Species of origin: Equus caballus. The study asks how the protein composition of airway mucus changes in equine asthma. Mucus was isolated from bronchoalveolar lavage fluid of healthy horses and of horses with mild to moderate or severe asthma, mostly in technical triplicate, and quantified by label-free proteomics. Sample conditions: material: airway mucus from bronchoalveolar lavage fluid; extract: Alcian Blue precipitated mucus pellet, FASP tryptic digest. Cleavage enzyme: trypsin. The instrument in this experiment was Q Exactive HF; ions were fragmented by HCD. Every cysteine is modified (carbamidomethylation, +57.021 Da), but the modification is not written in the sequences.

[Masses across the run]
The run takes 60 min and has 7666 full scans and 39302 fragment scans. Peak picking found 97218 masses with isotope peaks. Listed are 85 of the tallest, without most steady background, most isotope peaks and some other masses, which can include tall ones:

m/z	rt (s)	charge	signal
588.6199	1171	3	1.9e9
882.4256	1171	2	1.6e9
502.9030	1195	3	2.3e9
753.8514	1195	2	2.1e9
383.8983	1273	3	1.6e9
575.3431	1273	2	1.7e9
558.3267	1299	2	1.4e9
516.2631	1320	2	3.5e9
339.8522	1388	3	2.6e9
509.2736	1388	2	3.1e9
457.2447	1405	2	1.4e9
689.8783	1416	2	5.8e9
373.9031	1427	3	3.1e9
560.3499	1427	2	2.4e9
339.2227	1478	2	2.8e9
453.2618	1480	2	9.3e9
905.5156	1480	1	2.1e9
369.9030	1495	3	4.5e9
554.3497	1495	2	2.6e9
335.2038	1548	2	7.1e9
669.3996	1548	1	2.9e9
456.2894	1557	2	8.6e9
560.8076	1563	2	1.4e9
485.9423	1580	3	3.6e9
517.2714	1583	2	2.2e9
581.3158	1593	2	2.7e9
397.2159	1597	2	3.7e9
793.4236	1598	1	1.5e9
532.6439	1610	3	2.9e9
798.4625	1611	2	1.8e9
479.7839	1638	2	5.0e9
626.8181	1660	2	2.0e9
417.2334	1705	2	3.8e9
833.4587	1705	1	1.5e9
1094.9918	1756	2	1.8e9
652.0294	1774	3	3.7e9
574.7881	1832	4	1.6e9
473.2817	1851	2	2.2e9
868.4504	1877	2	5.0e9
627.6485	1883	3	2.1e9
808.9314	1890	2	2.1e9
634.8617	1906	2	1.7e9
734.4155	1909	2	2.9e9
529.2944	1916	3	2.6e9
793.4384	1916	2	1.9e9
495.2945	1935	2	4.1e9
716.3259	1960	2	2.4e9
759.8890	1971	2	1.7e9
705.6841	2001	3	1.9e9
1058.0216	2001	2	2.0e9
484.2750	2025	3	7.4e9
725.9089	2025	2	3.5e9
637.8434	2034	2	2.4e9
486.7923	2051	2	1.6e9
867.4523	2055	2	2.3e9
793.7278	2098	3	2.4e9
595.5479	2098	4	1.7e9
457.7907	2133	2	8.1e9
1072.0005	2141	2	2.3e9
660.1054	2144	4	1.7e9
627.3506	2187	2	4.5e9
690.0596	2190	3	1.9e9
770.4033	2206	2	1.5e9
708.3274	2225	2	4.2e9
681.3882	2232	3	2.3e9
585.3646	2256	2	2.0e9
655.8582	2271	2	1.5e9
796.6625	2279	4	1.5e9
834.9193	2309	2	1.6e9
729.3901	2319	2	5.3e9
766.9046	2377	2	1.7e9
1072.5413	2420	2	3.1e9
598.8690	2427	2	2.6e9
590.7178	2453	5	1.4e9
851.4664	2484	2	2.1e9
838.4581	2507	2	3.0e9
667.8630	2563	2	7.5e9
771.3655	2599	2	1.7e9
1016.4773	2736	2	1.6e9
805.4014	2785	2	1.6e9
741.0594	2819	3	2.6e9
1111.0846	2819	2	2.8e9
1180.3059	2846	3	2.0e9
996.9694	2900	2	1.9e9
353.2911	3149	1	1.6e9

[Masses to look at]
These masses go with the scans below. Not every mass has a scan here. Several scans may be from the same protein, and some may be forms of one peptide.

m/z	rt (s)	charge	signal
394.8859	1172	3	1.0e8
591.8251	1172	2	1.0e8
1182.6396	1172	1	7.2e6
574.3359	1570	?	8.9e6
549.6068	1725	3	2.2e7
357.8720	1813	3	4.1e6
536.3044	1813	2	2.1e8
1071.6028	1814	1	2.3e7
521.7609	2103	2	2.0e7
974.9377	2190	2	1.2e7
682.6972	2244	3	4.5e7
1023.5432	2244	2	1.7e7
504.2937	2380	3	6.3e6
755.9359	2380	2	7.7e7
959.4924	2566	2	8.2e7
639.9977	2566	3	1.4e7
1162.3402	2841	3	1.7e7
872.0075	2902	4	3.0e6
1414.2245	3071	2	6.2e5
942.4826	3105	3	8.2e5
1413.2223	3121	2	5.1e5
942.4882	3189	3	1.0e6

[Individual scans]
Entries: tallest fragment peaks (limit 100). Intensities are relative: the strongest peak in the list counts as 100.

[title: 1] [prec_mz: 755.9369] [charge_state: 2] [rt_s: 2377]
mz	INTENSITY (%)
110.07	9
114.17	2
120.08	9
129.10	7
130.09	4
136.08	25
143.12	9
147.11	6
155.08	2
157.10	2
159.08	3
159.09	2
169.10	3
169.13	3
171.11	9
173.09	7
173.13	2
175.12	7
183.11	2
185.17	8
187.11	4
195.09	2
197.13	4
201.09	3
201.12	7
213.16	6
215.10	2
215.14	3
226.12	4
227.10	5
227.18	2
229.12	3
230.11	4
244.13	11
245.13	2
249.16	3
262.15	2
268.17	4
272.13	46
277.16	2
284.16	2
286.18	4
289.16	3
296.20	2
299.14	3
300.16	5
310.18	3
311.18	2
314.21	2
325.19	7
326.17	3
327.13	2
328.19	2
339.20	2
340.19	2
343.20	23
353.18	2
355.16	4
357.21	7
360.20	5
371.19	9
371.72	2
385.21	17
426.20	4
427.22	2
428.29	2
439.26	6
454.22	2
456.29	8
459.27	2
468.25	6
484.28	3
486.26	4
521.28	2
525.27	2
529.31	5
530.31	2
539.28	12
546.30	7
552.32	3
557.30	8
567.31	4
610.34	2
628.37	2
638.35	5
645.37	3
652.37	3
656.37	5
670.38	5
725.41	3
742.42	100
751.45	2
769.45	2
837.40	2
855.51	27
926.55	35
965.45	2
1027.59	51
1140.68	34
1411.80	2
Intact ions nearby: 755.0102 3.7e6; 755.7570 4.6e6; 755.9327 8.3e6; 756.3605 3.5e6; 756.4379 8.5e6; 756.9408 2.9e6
Call: VN(deam)GVLTALPVSVAGGR - almost certain, 99%
Protein: Fc gamma binding protein (FCGBP, A0A3Q2I7S8)
What each peak is: {"internal-GV-CO": 129.10, "internal-VA-CO": 143.12, "internal-TA-H2O": 155.08, "internal-GV": 157.10, "internal-PV-CO": 169.13, "internal-VA": 171.11, "internal-TA": 173.09, "y(1)": 175.12, "internal-VL-CO": 185.17, "a(2)": 187.11, "internal-PV": 197.13, "internal-VL": 213.16, "b(2)": 215.10, "internal-LT": 215.14, "a(3)": 244.13, "internal-LTA-H2O": 268.17, "b(3)": 272.13, "internal-PVS": 284.16, "internal-LTA": 286.18, "y(3)": 289.16, "internal-VLT-H2O": 296.20, "internal-VLT": 314.21, "a(4)": 343.20, "b(4)-H2O": 353.18, "internal-VSVA": 357.21, "y(4)": 360.20, "b(4)": 371.19, "y(8)²⁺": 371.72, "internal-N(deam)GVL": 385.21, "a(5)": 456.29, "y(5)": 459.27, "b(5)": 484.28, "y(6)": 546.30, "b(6)-H2O": 567.31, "a(7)": 628.37, "b(7)-H2O": 638.35, "y(7)": 645.37, "b(7)": 656.37, "y(8)": 742.42, "b(8)": 769.45, "y(9)": 855.51, "y(10)": 926.55, "y(11)": 1027.59, "y(12)": 1140.68, "y(15)": 1411.80}

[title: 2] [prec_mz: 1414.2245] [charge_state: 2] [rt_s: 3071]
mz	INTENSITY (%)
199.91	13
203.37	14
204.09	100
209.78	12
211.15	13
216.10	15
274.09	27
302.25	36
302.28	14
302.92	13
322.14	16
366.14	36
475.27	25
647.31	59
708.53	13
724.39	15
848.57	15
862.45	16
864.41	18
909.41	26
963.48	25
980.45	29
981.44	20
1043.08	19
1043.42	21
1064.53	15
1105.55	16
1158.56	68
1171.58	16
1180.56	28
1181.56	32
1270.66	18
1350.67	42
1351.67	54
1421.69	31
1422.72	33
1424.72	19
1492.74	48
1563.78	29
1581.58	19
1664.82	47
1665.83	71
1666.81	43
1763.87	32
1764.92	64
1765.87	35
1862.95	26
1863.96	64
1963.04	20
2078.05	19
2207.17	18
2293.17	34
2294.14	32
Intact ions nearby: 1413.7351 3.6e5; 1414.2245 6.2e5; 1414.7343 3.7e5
Call: LSAYVSGADVVVTAAAGLSLAFDGDSNVR picked at isotope +2 - highly likely, 90%
Protein: Fc gamma binding protein (FCGBP, A0A3Q2I7S8)
What each peak is: {"internal-SGA": 216.10, "internal-SAY": 322.14, "y(4)": 475.27, "y(6)": 647.31, "b(9)": 864.41, "y(8)": 909.41, "b(10)": 963.48, "y(9)": 980.45, "y(11)": 1180.56, "y(11) 13C": 1181.56, "y(13)": 1350.67, "y(13) 13C": 1351.67, "y(14)": 1421.69, "y(15)": 1492.74, "y(16)": 1563.78, "y(17)": 1664.82, "y(17) 13C": 1665.83, "y(19)": 1862.95, "y(19) 13C": 1863.96}

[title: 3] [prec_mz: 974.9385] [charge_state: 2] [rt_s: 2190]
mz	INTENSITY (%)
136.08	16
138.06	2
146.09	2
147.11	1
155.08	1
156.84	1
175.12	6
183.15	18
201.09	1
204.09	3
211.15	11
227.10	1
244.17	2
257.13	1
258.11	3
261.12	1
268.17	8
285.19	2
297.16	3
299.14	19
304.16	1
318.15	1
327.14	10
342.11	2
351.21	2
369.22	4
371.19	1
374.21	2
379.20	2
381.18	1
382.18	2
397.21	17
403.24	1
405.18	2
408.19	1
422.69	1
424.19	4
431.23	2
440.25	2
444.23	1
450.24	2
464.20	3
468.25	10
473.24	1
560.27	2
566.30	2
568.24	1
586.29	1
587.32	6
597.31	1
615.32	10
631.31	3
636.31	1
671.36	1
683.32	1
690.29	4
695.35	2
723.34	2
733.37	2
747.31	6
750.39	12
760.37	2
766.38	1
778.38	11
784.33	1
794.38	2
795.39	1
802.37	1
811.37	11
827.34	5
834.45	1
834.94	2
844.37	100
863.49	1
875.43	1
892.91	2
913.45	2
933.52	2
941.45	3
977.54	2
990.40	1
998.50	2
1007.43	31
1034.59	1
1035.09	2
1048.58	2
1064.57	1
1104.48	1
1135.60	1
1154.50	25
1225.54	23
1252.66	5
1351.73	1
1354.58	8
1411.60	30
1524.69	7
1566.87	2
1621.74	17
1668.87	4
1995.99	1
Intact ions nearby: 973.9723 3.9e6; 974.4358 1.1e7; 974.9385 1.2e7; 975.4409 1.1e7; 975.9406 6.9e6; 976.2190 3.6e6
Call: YYPLGEAFYPGPECER picked at isotope +1 - almost certain, 99%
Protein: Fc gamma binding protein (FCGBP, A0A3Q2I7S8)
What each peak is: {"imm(Y)": 136.08, "internal-PG": 155.08, "y(1)": 175.12, "internal-PL-CO": 183.15, "internal-EA": 201.09, "internal-PL": 211.15, "internal-PE": 227.10, "internal-GEA": 258.11, "internal-YP": 261.12, "internal-PLG": 268.17, "a(2)": 299.14, "y(2)": 304.16, "internal-YPG": 318.15, "b(2)": 327.14, "internal-LGEA": 371.19, "internal-YPL": 374.21, "internal-PGPE": 381.18, "internal-AFY": 382.18, "internal-PLGE": 397.21, "internal-GEAF": 405.18, "internal-FYP": 408.19, "b(3)": 424.19, "internal-YPLG": 431.23, "y(3)": 464.20, "internal-PLGEA": 468.25, "internal-PLGEAF": 615.32, "y(5)": 690.29, "a(6)": 695.35, "b(6)": 723.34, "y(6)": 747.31, "a(7)": 766.38, "b(7)": 794.38, "y(14)-H2O²⁺": 802.37, "y(14)²⁺": 811.37, "y(7)-NH3": 827.34, "y(7)": 844.37, "y(15)²⁺": 892.91, "a(8)": 913.45, "b(8)": 941.45, "y(8)-NH3": 990.40, "y(8)": 1007.43, "y(9)": 1154.50, "y(10)": 1225.54, "y(11)": 1354.58, "y(12)": 1411.60, "y(13)": 1524.69, "y(14)": 1621.74}

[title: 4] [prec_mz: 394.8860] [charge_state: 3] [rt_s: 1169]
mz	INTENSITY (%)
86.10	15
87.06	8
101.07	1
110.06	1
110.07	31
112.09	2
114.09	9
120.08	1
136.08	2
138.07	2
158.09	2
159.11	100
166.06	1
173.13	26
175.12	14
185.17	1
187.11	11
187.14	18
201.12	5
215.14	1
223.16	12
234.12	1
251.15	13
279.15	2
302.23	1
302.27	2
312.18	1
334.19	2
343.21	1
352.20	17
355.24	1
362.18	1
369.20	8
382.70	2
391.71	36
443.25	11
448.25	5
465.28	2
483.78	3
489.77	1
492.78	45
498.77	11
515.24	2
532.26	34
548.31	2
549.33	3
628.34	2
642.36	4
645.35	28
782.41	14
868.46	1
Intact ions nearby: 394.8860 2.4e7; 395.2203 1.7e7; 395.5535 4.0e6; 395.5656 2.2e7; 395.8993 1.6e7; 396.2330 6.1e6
Call: SVTLHIYGHR - almost certain, 99%
Protein: Fc gamma binding protein (FCGBP, A0A3Q2I7S8)
What each peak is: {"imm(L/I)": 86.10, "imm(H)": 110.07, "imm(R-NH3)": 112.09, "imm(Y)": 136.08, "y(1)-NH3": 158.09, "a(2)": 159.11, "internal-VT-CO": 173.13, "y(1)": 175.12, "b(2)": 187.11, "internal-TL-CO": 187.14, "internal-VT": 201.12, "internal-TL": 215.14, "internal-LH-CO": 223.16, "internal-LH": 251.15, "y(2)": 312.18, "internal-TLH-H2O": 334.19, "internal-TLH": 352.20, "y(3)": 369.20, "y(6)²⁺": 391.71, "y(7)²⁺": 448.25, "internal-TLHI": 465.28, "y(8)-H2O²⁺": 489.77, "y(8)²⁺": 498.77, "y(4)-NH3": 515.24, "y(4)": 532.26, "y(9)²⁺": 548.31, "y(5)": 645.35, "y(6)": 782.41}

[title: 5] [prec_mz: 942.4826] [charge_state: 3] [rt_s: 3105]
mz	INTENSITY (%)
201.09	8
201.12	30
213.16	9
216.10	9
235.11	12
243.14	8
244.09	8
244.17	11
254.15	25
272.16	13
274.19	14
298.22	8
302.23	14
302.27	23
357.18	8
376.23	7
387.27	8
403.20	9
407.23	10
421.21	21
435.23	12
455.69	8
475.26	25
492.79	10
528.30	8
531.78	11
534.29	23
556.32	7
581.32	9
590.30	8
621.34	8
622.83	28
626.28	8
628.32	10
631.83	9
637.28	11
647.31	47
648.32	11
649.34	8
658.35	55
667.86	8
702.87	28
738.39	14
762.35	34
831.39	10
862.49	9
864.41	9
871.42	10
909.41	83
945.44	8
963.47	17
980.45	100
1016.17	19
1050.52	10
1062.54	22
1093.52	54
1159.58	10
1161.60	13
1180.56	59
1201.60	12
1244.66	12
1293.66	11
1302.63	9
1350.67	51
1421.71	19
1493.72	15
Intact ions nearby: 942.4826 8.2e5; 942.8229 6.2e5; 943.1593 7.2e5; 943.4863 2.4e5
Call: LSAYVSGADVVVTAAAGLSLAFDGDSNVR - highly likely, 90%
Protein: Fc gamma binding protein (FCGBP, A0A3Q2I7S8)
What each peak is: {"b(2)": 201.12, "internal-SGA": 216.10, "internal-AY": 235.11, "internal-GAD": 244.09, "a(3)": 244.17, "b(3)-H2O": 254.15, "b(3)": 272.16, "y(2)": 274.19, "a(4)": 407.23, "internal-SAYV": 421.21, "b(4)": 435.23, "y(4)": 475.26, "b(5)": 534.29, "y(5)": 590.30, "y(6)": 647.31, "y(7)": 762.35, "b(9)": 864.41, "y(8)": 909.41, "b(10)": 963.47, "y(9)": 980.45, "b(11)": 1062.54, "y(10)": 1093.52, "b(12)": 1161.60, "y(11)": 1180.56, "b(13)-H2O": 1244.66, "y(12)": 1293.66, "y(13)": 1350.67, "y(14)": 1421.71}

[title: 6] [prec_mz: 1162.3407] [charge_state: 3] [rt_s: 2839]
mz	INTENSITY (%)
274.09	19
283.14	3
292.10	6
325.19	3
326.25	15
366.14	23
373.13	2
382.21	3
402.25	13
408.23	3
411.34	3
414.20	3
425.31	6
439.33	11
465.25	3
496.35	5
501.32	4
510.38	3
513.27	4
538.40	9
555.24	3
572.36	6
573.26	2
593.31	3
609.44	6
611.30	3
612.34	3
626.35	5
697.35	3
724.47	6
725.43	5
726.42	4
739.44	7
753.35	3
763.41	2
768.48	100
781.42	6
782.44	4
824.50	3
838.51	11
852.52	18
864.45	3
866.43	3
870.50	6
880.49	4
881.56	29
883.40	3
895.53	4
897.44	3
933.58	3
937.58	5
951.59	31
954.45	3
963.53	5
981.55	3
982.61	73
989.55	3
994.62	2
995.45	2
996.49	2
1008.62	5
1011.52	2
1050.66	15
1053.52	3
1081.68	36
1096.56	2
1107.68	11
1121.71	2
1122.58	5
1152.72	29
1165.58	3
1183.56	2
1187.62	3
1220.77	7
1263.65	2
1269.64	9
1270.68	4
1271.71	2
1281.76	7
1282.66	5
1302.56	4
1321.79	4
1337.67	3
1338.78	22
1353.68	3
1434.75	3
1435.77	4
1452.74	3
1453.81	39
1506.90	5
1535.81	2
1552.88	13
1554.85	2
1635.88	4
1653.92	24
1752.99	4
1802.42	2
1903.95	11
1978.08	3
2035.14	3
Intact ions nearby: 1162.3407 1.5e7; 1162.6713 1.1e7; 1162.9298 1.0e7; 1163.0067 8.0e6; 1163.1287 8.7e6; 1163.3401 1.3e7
Call: LLVIVADQVVGLTQGPQVTVDGEAVTLPVAVGAVR picked at isotope +1 - almost certain, 99%
Protein: Fc gamma binding protein (FCGBP, A0A3Q2I7S8)
What each peak is: {"internal-QGP": 283.14, "internal-PQV": 325.19, "b(3)": 326.25, "internal-GPQV": 382.21, "y(4)": 402.25, "a(4)": 411.34, "internal-VADQ": 414.20, "internal-LVIV": 425.31, "b(4)": 439.33, "y(5)": 501.32, "b(5)": 538.40, "y(6)": 572.36, "b(6)": 609.44, "b(7)": 724.47, "y(8)": 768.48, "b(8)": 852.52, "y(9)": 881.56, "b(9)-H2O": 933.58, "b(9)": 951.59, "y(10)": 982.61, "b(10)": 1050.66, "y(11)": 1081.68, "b(11)": 1107.68, "y(12)": 1152.72, "b(12)": 1220.77, "y(13)": 1281.76, "y(14)": 1338.78, "y(15)": 1453.81, "b(15)": 1506.90, "y(16)": 1552.88, "y(17)": 1653.92, "y(18)": 1752.99, "y(21)": 2035.14}

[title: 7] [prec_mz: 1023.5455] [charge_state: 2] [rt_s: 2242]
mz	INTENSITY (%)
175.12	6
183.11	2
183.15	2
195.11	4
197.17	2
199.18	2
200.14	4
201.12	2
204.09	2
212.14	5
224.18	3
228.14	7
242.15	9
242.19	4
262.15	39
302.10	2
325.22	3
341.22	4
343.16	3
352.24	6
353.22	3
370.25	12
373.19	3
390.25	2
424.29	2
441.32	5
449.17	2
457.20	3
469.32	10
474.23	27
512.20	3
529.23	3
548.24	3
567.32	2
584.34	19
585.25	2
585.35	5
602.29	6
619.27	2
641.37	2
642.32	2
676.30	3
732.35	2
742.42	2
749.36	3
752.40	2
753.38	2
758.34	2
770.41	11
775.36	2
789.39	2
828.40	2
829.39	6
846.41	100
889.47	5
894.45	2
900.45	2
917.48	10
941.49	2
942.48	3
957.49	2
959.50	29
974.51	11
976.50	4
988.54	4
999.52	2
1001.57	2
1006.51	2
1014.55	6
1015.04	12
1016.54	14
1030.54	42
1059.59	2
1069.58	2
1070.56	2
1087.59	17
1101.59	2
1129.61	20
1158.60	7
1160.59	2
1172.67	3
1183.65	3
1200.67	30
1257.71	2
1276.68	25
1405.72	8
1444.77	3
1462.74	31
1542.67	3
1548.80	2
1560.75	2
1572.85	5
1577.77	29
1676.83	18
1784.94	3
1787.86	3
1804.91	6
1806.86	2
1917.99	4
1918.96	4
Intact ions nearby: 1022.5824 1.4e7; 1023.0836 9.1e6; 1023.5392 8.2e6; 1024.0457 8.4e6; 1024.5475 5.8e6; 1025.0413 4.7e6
Call: KLQVDGEFVALPFQPDSR - almost certain, 99%
Protein: Fc gamma binding protein (FCGBP, A0A3Q2I7S8)
What each peak is: {"y(1)": 175.12, "internal-QV-CO": 200.14, "b(2)-H2O": 224.18, "internal-QV": 228.14, "internal-LQ": 242.15, "b(2)": 242.19, "y(2)": 262.15, "internal-DGE": 302.10, "internal-LQV": 341.22, "internal-QVD": 343.16, "b(3)-H2O": 352.24, "b(3)-NH3": 353.22, "b(3)": 370.25, "internal-PFQ": 373.19, "a(4)": 441.32, "internal-DGEF": 449.17, "y(4)-NH3": 457.20, "b(4)": 469.32, "y(4)": 474.23, "b(5)": 584.34, "y(5)": 602.29, "a(7)": 742.42, "y(6)": 749.36, "b(7)-H2O": 752.40, "b(7)-NH3": 753.38, "b(7)": 770.41, "y(14)²⁺": 789.39, "y(7)-H2O": 828.40, "y(7)-NH3": 829.39, "y(7)": 846.41, "b(8)-NH3": 900.45, "b(8)": 917.48, "y(8)-H2O": 941.49, "y(8)-NH3": 942.48, "y(8)": 959.50, "b(9)-NH3": 999.52, "b(9)": 1016.54, "y(9)": 1030.54, "a(10)": 1059.59, "b(10)-H2O": 1069.58, "b(10)-NH3": 1070.56, "b(10)": 1087.59, "y(10)": 1129.61, "a(11)": 1172.67, "b(11)": 1200.67, "y(11)": 1276.68, "y(12)": 1405.72, "y(13)": 1462.74, "y(14)-NH3": 1560.75, "b(14)": 1572.85, "y(14)": 1577.77, "y(15)": 1676.83, "b(16)": 1784.94, "y(16)-NH3": 1787.86, "y(16)": 1804.91, "y(17)": 1917.99}

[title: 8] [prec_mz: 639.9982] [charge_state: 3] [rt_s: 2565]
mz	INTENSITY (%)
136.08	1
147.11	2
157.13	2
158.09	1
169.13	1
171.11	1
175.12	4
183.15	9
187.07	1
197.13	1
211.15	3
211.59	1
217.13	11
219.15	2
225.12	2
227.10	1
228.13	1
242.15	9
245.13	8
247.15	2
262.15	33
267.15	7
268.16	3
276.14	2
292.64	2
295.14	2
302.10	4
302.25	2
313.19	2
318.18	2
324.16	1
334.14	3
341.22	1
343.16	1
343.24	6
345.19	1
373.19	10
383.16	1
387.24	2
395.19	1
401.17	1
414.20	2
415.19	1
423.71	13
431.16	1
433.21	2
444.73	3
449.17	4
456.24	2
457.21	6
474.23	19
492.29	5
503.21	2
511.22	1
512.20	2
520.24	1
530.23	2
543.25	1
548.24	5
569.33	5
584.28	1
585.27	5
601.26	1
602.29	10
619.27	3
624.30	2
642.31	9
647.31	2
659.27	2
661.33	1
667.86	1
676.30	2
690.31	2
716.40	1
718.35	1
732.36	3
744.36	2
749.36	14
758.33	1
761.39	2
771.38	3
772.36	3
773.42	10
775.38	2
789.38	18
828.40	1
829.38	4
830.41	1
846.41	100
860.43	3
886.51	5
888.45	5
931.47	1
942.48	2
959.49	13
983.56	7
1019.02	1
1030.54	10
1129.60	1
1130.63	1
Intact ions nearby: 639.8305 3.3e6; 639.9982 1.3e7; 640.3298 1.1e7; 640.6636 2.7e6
Compared with scan 7, this peptide measures about 128.10 Da lighter. The peaks in common include scan 7's y(1), y(2), y(4), y(5), y(6), y(7), y(9) and y(10). Shifted by that mass: scan 7's b(4) to 341.22 (b(3) here), b(5) to 456.24 (b(4) here), b(7) to 642.31 (b(6) here), b(8) to 789.38 (b(7) here), b(9) to 888.45 (b(8) here).
Call: LQVDGEFVALPFQPDSR - almost certain, 99%
Protein: Fc gamma binding protein (FCGBP, A0A3Q2I7S8)
What each peak is: {"y(1)-NH3": 158.09, "internal-VA": 171.11, "y(1)": 175.12, "internal-LP-CO": 183.15, "internal-GE": 187.07, "internal-LP": 211.15, "internal-PF-CO": 217.13, "internal-FV-CO": 219.15, "b(2)-NH3": 225.12, "internal-QV": 228.13, "b(2)": 242.15, "internal-PF": 245.13, "internal-FV": 247.15, "y(2)": 262.15, "internal-FQ": 276.14, "y(5)-H2O²⁺": 292.64, "internal-DGE": 302.10, "internal-FVA": 318.18, "internal-GEF": 334.14, "b(3)": 341.22, "internal-QVD": 343.16, "internal-PFQ": 373.19, "internal-VDGE": 401.17, "y(7)²⁺": 423.71, "internal-GEFV": 433.21, "internal-DGEF": 449.17, "b(4)": 456.24, "y(4)-NH3": 457.21, "y(4)": 474.23, "y(5)-H2O": 584.28, "y(5)-NH3": 585.27, "y(5)": 602.29, "b(6)-H2O": 624.30, "b(6)": 642.31, "y(6)": 749.36, "a(7)": 761.39, "b(7)-H2O": 771.38, "b(7)-NH3": 772.36, "b(7)": 789.38, "y(7)-H2O": 828.40, "y(7)-NH3": 829.38, "y(15)-NH3²⁺": 830.41, "y(7)": 846.41, "b(8)": 888.45, "y(8)-NH3": 942.48, "b(9)": 959.49, "y(9)": 1030.54, "y(10)": 1129.60}

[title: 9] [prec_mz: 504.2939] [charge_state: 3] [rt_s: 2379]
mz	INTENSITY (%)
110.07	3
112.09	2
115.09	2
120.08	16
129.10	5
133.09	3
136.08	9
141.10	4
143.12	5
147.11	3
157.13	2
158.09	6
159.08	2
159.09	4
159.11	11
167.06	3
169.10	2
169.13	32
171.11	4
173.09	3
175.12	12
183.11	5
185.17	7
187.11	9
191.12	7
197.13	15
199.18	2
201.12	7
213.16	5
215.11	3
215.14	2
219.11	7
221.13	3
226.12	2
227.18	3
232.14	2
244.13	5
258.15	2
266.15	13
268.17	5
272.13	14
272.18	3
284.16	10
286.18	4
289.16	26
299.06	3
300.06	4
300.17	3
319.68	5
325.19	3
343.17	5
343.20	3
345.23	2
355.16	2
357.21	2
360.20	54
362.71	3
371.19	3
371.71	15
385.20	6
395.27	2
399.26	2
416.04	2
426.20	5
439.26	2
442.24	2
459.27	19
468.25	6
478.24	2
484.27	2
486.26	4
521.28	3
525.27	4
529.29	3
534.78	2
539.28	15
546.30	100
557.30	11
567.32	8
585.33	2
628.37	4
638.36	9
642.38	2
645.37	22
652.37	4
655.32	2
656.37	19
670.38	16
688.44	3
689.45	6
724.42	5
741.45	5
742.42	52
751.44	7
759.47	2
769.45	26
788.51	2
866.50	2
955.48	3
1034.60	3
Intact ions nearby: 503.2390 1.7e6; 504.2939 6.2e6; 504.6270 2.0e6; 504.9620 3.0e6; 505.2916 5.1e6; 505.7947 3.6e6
The same neutral mass as scan 1, at another charge and at about the same time. The peaks in common include that scan's y(1), y(3), y(4), y(5), y(6), y(7), y(8) and y(8)²⁺.
Call: VN(deam)GVLTALPVSVAGGR - almost certain, 98%
Protein: Fc gamma binding protein (FCGBP, A0A3Q2I7S8)
What each peak is: {"imm(R-NH3)": 112.09, "internal-VA-CO": 143.12, "y(1)-NH3": 158.09, "internal-PV-CO": 169.13, "internal-VA": 171.11, "internal-TA": 173.09, "y(1)": 175.12, "internal-VL-CO": 185.17, "a(2)": 187.11, "internal-PV": 197.13, "internal-VL": 213.16, "y(2)-NH3": 215.11, "internal-LT": 215.14, "y(2)": 232.14, "a(3)": 244.13, "internal-SVA": 258.15, "internal-PVS-H2O": 266.15, "internal-LTA-H2O": 268.17, "b(3)": 272.13, "internal-PVS": 284.16, "internal-LTA": 286.18, "y(3)": 289.16, "y(4)-NH3": 343.17, "internal-VSVA": 357.21, "y(4)": 360.20, "y(8)-H2O²⁺": 362.71, "b(4)": 371.19, "y(8)²⁺": 371.71, "y(5)-NH3": 442.24, "y(5)": 459.27, "y(6)": 546.30, "b(6)-H2O": 567.32, "b(6)": 585.33, "a(7)": 628.37, "b(7)-H2O": 638.36, "y(7)": 645.37, "b(7)": 656.37, "y(8)-H2O": 724.42, "a(8)": 741.45, "y(8)": 742.42, "b(8)-H2O": 751.44, "b(8)": 769.45, "b(9)": 866.50, "b(11)-H2O": 1034.60}

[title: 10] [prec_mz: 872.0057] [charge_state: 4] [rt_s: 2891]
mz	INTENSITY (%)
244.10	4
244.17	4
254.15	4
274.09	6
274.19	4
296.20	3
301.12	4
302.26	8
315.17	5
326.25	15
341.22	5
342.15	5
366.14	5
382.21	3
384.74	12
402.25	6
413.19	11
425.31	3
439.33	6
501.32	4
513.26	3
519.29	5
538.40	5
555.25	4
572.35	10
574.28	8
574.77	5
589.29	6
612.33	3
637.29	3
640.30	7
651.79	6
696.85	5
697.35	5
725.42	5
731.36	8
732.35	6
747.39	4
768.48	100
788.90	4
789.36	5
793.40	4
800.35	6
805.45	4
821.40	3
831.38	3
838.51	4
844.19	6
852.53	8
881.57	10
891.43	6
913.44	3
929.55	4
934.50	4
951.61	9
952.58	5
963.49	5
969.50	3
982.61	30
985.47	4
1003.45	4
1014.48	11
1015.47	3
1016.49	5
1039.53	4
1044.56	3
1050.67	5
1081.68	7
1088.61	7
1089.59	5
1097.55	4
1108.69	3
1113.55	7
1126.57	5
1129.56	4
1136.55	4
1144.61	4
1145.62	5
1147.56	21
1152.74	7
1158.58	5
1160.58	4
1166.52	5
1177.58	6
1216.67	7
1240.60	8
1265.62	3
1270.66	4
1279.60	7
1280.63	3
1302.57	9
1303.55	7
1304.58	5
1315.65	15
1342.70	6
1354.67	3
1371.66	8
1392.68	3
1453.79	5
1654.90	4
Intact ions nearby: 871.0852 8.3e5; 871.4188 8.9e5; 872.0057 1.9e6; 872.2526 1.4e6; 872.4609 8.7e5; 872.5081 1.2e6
Call: LLVIVADQVVGLTQGPQVTVDGEAVTLPVAVGAVR picked at isotope +1 - highly likely, 85%
Protein: Fc gamma binding protein (FCGBP, A0A3Q2I7S8)
What each peak is: {"y(2)": 274.19, "b(3)": 326.25, "internal-GPQV": 382.21, "y(8)²⁺": 384.74, "y(4)": 402.25, "internal-LVIV": 425.31, "b(4)": 439.33, "y(5)": 501.32, "b(5)": 538.40, "y(6)": 572.35, "y(8)": 768.48, "b(8)": 852.53, "y(9)": 881.57, "b(9)": 951.61, "y(10)": 982.61, "b(10)": 1050.67, "y(11)": 1081.68}

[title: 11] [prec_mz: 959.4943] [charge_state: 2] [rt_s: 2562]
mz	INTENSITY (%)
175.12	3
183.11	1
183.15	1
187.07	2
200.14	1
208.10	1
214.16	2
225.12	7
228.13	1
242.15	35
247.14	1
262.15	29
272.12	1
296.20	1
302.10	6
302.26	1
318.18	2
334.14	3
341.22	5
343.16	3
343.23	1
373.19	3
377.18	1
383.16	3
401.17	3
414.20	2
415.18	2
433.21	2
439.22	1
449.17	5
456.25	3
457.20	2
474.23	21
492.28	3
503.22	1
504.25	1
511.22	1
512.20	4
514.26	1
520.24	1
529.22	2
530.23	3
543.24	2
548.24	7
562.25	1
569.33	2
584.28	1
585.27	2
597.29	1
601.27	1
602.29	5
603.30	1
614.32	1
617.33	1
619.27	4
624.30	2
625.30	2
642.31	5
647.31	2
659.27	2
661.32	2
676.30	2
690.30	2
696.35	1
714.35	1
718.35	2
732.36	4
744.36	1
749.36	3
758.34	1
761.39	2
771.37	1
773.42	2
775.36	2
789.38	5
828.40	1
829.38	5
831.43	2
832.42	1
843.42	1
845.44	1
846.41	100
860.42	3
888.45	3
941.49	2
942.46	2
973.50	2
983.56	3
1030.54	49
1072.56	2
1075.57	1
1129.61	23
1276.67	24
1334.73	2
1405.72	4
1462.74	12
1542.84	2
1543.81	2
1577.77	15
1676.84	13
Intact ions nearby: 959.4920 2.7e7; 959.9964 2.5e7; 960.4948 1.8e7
Same neutral mass as scan 8, at another charge and at about the same time. Recurring here: that scan's y(1), y(2), y(4), y(5), y(6), y(7), y(9) and y(10).
Call: LQVDGEFVALPFQPDSR - almost certain, 99%
Protein: Fc gamma binding protein (FCGBP, A0A3Q2I7S8)
What each peak is: {"y(1)": 175.12, "internal-GE": 187.07, "internal-QV-CO": 200.14, "a(2)": 214.16, "b(2)-NH3": 225.12, "internal-QV": 228.13, "b(2)": 242.15, "internal-FV": 247.14, "y(2)": 262.15, "internal-VDG": 272.12, "internal-DGE": 302.10, "internal-FVA": 318.18, "internal-GEF": 334.14, "b(3)": 341.22, "internal-QVD": 343.16, "internal-PFQ": 373.19, "y(3)": 377.18, "internal-VDGE": 401.17, "internal-GEFV": 433.21, "b(4)-NH3": 439.22, "internal-DGEF": 449.17, "b(4)": 456.25, "y(4)": 474.23, "y(5)-H2O": 584.28, "y(5)-NH3": 585.27, "y(5)": 602.29, "a(6)": 614.32, "b(6)-H2O": 624.30, "b(6)": 642.31, "y(6)": 749.36, "a(7)": 761.39, "b(7)-H2O": 771.37, "b(7)": 789.38, "y(7)-H2O": 828.40, "y(7)-NH3": 829.38, "y(7)": 846.41, "b(8)": 888.45, "b(9)-H2O": 941.49, "b(9)-NH3": 942.46, "y(9)": 1030.54, "b(10)": 1072.56, "y(10)": 1129.61, "y(11)": 1276.67, "y(12)": 1405.72, "y(13)": 1462.74, "y(14)": 1577.77, "y(15)": 1676.84}

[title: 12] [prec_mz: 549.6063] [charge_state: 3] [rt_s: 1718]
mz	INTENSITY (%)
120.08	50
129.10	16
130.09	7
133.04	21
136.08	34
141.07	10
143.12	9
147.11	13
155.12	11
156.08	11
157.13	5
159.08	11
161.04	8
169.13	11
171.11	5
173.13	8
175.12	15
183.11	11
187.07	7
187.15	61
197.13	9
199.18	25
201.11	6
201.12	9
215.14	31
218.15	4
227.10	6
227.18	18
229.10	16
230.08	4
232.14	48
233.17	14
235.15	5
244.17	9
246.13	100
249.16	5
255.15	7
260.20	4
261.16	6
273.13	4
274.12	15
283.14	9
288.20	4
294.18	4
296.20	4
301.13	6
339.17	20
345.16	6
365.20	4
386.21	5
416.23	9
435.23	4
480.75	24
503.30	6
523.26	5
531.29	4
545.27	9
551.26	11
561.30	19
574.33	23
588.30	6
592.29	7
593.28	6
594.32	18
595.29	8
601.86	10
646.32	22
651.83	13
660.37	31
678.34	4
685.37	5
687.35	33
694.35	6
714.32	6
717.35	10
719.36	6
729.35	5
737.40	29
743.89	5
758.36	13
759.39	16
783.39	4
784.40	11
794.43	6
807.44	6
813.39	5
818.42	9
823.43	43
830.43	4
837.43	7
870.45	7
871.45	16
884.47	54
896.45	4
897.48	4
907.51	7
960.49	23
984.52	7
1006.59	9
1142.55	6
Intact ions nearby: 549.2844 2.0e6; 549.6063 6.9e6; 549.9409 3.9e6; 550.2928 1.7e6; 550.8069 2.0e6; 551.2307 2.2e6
Call: CLAN(deam)GGIHYVTLDGR - almost certain, 99%
Protein: Fc gamma binding protein (FCGBP, A0A3Q2I7S8)
What each peak is: {"a(1)": 133.04, "imm(Y)": 136.08, "y(1)": 175.12, "internal-N(deam)GG": 230.08, "y(2)": 232.14, "a(2)": 246.13, "b(2)": 274.12, "b(3)": 345.16, "internal-GGIH": 365.20, "y(8)²⁺": 480.75, "y(5)": 561.30, "y(11)²⁺": 594.32, "y(12)²⁺": 651.83, "y(6)": 660.37, "y(13)-H2O²⁺": 678.34, "y(13)²⁺": 687.35, "y(14)²⁺": 743.89, "y(7)": 823.43, "y(8)": 960.49}

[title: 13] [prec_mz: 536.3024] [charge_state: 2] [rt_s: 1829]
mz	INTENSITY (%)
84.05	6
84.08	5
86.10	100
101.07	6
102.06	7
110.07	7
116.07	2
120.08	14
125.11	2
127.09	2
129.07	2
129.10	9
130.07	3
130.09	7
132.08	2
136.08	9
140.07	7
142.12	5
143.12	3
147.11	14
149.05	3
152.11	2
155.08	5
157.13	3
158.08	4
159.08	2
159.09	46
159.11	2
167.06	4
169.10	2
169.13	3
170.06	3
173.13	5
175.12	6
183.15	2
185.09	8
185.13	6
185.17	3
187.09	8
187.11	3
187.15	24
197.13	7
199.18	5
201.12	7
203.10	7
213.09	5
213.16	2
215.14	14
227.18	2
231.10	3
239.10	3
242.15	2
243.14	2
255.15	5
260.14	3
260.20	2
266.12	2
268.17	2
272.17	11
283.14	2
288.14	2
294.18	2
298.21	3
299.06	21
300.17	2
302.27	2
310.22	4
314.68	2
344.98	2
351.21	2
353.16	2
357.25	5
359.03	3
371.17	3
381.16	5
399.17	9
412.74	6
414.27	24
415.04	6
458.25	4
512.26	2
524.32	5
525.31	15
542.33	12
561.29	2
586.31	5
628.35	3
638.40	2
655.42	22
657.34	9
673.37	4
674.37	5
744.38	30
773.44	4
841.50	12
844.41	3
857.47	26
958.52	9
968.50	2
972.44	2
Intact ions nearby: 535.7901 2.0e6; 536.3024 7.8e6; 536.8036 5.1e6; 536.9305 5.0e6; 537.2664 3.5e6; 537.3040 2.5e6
Call: LTLSAQWPR - almost certain, 99%
Protein: Fc gamma binding protein (FCGBP, A0A3Q2I7S8)
What each peak is: {"imm(Q-NH3)": 84.05, "imm(L/I)": 86.10, "imm(Q)": 101.07, "internal-SA": 159.08, "imm(W)": 159.09, "internal-LS-CO": 173.13, "y(1)": 175.12, "a(2)": 187.15, "b(2)-H2O": 197.13, "internal-LS": 201.12, "b(2)": 215.14, "y(2)-NH3": 255.15, "y(2)": 272.17, "b(3)-H2O": 310.22, "y(3)": 458.25, "y(5)": 657.34, "y(6)": 744.38, "y(7)": 857.47, "y(8)": 958.52}
Probably mixed in: ETWLQGPLK/2 at m/z 536.30, with y(1) 147.11, b(2) 231.10, y(2) 260.20, y(3) 357.25, y(4) 414.27, y(5) 542.33, y(6) 655.42, y(7) 841.50

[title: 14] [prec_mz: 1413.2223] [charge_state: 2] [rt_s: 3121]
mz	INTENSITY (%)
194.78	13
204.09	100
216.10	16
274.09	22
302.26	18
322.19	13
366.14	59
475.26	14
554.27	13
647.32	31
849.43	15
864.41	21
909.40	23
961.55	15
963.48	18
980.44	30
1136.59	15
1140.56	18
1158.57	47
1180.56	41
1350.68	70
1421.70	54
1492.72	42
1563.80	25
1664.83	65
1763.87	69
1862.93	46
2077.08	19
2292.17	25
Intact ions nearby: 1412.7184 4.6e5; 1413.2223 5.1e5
The same neutral mass as scan 5, at another charge and at about the same time. Recurring here: scan 5's b(10), y(4), y(6), y(8), y(9), y(11), y(13) and y(14).
Call: LSAYVSGADVVVTAAAGLSLAFDGDSNVR - almost certain, 99%
Protein: Fc gamma binding protein (FCGBP, A0A3Q2I7S8)
What each peak is: {"internal-SGA": 216.10, "y(4)": 475.26, "y(6)": 647.32, "b(9)": 864.41, "y(8)": 909.40, "b(10)": 963.48, "y(9)": 980.44, "y(11)": 1180.56, "y(13)": 1350.68, "y(14)": 1421.70, "y(15)": 1492.72, "y(16)": 1563.80, "y(17)": 1664.83, "y(18)": 1763.87, "y(19)": 1862.93, "y(21)": 2077.08, "y(24)": 2292.17}

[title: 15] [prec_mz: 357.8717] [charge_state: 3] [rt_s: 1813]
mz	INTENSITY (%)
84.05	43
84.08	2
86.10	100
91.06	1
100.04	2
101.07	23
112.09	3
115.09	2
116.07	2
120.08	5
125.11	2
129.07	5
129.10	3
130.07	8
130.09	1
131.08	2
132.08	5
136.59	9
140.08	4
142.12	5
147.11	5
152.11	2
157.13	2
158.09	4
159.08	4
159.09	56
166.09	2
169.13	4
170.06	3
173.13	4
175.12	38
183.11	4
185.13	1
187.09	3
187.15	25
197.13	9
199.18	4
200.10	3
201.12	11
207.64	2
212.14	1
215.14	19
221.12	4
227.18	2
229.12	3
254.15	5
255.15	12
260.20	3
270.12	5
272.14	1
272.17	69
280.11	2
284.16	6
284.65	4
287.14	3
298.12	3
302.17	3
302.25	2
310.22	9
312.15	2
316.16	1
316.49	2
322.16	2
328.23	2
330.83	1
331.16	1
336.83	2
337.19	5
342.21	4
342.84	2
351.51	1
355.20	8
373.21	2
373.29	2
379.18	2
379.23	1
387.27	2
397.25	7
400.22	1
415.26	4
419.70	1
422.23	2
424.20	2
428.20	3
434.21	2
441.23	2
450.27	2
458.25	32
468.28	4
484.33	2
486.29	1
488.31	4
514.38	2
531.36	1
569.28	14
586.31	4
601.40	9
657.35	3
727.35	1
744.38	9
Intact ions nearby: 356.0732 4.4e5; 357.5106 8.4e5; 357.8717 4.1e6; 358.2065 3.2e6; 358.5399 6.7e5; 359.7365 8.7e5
The same neutral mass as scan 13, at another charge and at about the same time. The peaks in common include that scan's b(2), y(1), y(2), y(3), y(5) and y(6).
Call: LTLSAQWPR - almost certain, 99%
Protein: Fc gamma binding protein (FCGBP, A0A3Q2I7S8)
What each peak is: {"imm(Q-NH3)": 84.05, "imm(L/I)": 86.10, "imm(Q)": 101.07, "imm(R-NH3)": 112.09, "internal-SA-CO": 131.08, "y(2)²⁺": 136.59, "y(1)-NH3": 158.09, "internal-SA": 159.08, "imm(W)": 159.09, "internal-LS-CO": 173.13, "y(1)": 175.12, "internal-LS-H2O": 183.11, "a(2)": 187.15, "b(2)-H2O": 197.13, "internal-AQ": 200.10, "internal-LS": 201.12, "b(2)": 215.14, "y(3)-NH3²⁺": 221.12, "y(2)-NH3": 255.15, "y(2)": 272.17, "internal-TLS-H2O": 284.16, "internal-SAQ": 287.14, "internal-TLS": 302.17, "b(3)-H2O": 310.22, "b(3)": 328.23, "internal-TLSA": 373.21, "b(4)-H2O": 397.25, "internal-LSAQ": 400.22, "b(4)": 415.26, "y(3)-NH3": 441.23, "y(3)": 458.25, "b(5)-H2O": 468.28, "b(5)": 486.29, "y(4)-NH3": 569.28, "y(4)": 586.31, "y(5)": 657.35, "y(6)-NH3": 727.35, "y(6)": 744.38}

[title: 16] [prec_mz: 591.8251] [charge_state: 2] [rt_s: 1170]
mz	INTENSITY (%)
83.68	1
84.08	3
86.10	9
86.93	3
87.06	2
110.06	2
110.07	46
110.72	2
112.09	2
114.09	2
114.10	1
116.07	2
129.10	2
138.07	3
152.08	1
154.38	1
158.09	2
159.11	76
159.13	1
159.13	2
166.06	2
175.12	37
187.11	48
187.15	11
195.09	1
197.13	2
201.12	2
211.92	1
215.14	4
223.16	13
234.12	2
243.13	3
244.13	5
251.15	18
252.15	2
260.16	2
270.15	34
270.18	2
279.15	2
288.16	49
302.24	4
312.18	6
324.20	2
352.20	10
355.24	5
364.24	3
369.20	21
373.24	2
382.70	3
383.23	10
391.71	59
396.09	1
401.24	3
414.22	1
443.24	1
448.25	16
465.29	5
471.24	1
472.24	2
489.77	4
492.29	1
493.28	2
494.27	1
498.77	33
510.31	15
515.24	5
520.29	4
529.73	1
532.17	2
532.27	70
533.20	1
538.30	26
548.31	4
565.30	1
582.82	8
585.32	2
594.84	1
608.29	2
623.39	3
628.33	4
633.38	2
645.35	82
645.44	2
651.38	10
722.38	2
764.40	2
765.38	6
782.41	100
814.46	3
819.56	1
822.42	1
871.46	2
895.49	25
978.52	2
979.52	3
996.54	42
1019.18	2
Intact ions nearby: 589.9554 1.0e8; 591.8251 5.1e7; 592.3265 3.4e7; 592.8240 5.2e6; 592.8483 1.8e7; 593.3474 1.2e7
The same neutral mass as scan 4, in a different charge state and at about the same time. Shared peaks include scan 4's y(3), y(4), y(5), y(6), y(6)²⁺, y(7)²⁺, y(8)²⁺ and y(9)²⁺.
Call: SVTLHIYGHR - almost certain, 99%
Protein: Fc gamma binding protein (FCGBP, A0A3Q2I7S8)
What each peak is: {"imm(L/I)": 86.10, "imm(H)": 110.07, "imm(R-NH3)": 112.09, "y(1)-NH3": 158.09, "a(2)": 159.11, "y(1)": 175.12, "b(2)": 187.11, "internal-TL-CO": 187.15, "internal-GH": 195.09, "internal-TL-H2O": 197.13, "internal-VT": 201.12, "internal-TL": 215.14, "internal-LH-CO": 223.16, "internal-LH": 251.15, "a(3)": 260.16, "b(3)-H2O": 270.15, "b(3)": 288.16, "y(2)": 312.18, "internal-LHI": 364.24, "y(3)": 369.20, "a(4)": 373.24, "b(4)-H2O": 383.23, "y(6)²⁺": 391.71, "b(4)": 401.24, "internal-HIY": 414.22, "y(7)²⁺": 448.25, "internal-TLHI": 465.29, "y(8)-H2O²⁺": 489.77, "y(8)²⁺": 498.77, "a(5)": 510.31, "y(4)-NH3": 515.24, "b(5)-H2O": 520.29, "y(4)": 532.27, "b(5)": 538.30, "y(9)²⁺": 548.31, "precursor-H2O²⁺": 582.82, "a(6)": 623.39, "y(5)-NH3": 628.33, "b(6)-H2O": 633.38, "y(5)": 645.35, "b(6)": 651.38, "y(6)-NH3": 765.38, "y(6)": 782.41, "b(7)": 814.46, "b(8)": 871.46, "y(7)": 895.49, "y(8)-NH3": 979.52, "y(8)": 996.54}

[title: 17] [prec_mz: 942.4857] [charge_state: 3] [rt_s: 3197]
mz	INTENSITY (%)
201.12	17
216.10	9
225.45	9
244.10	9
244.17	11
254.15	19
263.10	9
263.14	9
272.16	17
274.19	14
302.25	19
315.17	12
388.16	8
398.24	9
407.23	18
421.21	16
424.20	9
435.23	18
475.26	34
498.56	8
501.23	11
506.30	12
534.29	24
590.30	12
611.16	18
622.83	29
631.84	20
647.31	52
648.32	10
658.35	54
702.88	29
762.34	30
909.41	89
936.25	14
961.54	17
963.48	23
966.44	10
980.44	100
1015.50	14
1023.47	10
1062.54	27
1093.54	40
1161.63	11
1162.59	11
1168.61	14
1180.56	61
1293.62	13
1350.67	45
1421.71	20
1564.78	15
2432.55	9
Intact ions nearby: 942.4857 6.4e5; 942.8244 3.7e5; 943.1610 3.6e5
The same neutral mass as scan 14, in a different charge state. The peaks in common include that scan's b(10), y(4), y(6), y(8), y(9), y(11), y(13) and y(14).
Call: LSAYVSGADVVVTAAAGLSLAFDGDSNVR - almost certain, 99%
Protein: Fc gamma binding protein (FCGBP, A0A3Q2I7S8)
What each peak is: {"b(2)": 201.12, "internal-SGA": 216.10, "a(3)": 244.17, "b(3)-H2O": 254.15, "internal-FD": 263.10, "internal-YV": 263.14, "b(3)": 272.16, "y(2)": 274.19, "internal-VSGA": 315.17, "a(4)": 407.23, "internal-SAYV": 421.21, "b(4)": 435.23, "y(4)": 475.26, "a(5)": 506.30, "b(5)": 534.29, "y(5)": 590.30, "y(6)": 647.31, "y(7)": 762.34, "y(8)": 909.41, "b(10)": 963.48, "y(9)": 980.44, "b(11)": 1062.54, "y(10)": 1093.54, "b(12)": 1161.63, "y(11)": 1180.56, "y(13)": 1350.67, "y(14)": 1421.71}

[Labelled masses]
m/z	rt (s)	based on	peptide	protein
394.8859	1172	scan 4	SVTLHIYGHR	FCGBP
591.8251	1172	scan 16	SVTLHIYGHR	FCGBP
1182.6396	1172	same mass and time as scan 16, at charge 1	SVTLHIYGHR	FCGBP
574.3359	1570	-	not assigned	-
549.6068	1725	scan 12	CLAN(deam)GGIHYVTLDGR	FCGBP
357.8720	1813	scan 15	LTLSAQWPR	FCGBP
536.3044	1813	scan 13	LTLSAQWPR	FCGBP
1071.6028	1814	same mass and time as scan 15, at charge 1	LTLSAQWPR	FCGBP
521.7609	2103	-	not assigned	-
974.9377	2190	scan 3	YYPLGEAFYPGPECER picked at isotope +1	FCGBP
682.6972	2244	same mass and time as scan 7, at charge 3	KLQVDGEFVALPFQPDSR	FCGBP
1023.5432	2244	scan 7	KLQVDGEFVALPFQPDSR	FCGBP
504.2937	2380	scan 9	VN(deam)GVLTALPVSVAGGR	FCGBP
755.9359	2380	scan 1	VN(deam)GVLTALPVSVAGGR	FCGBP
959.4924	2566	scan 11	LQVDGEFVALPFQPDSR	FCGBP
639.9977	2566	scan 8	LQVDGEFVALPFQPDSR	FCGBP
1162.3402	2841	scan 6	LLVIVADQVVGLTQGPQVTVDGEAVTLPVAVGAVR picked at isotope +1	FCGBP
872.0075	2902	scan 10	LLVIVADQVVGLTQGPQVTVDGEAVTLPVAVGAVR picked at isotope +1	FCGBP
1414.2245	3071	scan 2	LSAYVSGADVVVTAAAGLSLAFDGDSNVR picked at isotope +2	FCGBP
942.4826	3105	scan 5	LSAYVSGADVVVTAAAGLSLAFDGDSNVR	FCGBP
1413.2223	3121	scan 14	LSAYVSGADVVVTAAAGLSLAFDGDSNVR	FCGBP
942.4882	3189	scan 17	LSAYVSGADVVVTAAAGLSLAFDGDSNVR	FCGBP

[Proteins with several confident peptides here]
- Scans 1, 2, 3, 4, 5, 6, 7, 8, 9, 10, 11, 12, 13, 14, 15, 16 and 17: 9 peptides of Fc gamma binding protein (FCGBP, A0A3Q2I7S8). These scans cover residues 1455-1470, 1830-1895, 2097-2112, 2153-2167 and 2207-2241 of its 2702 residues.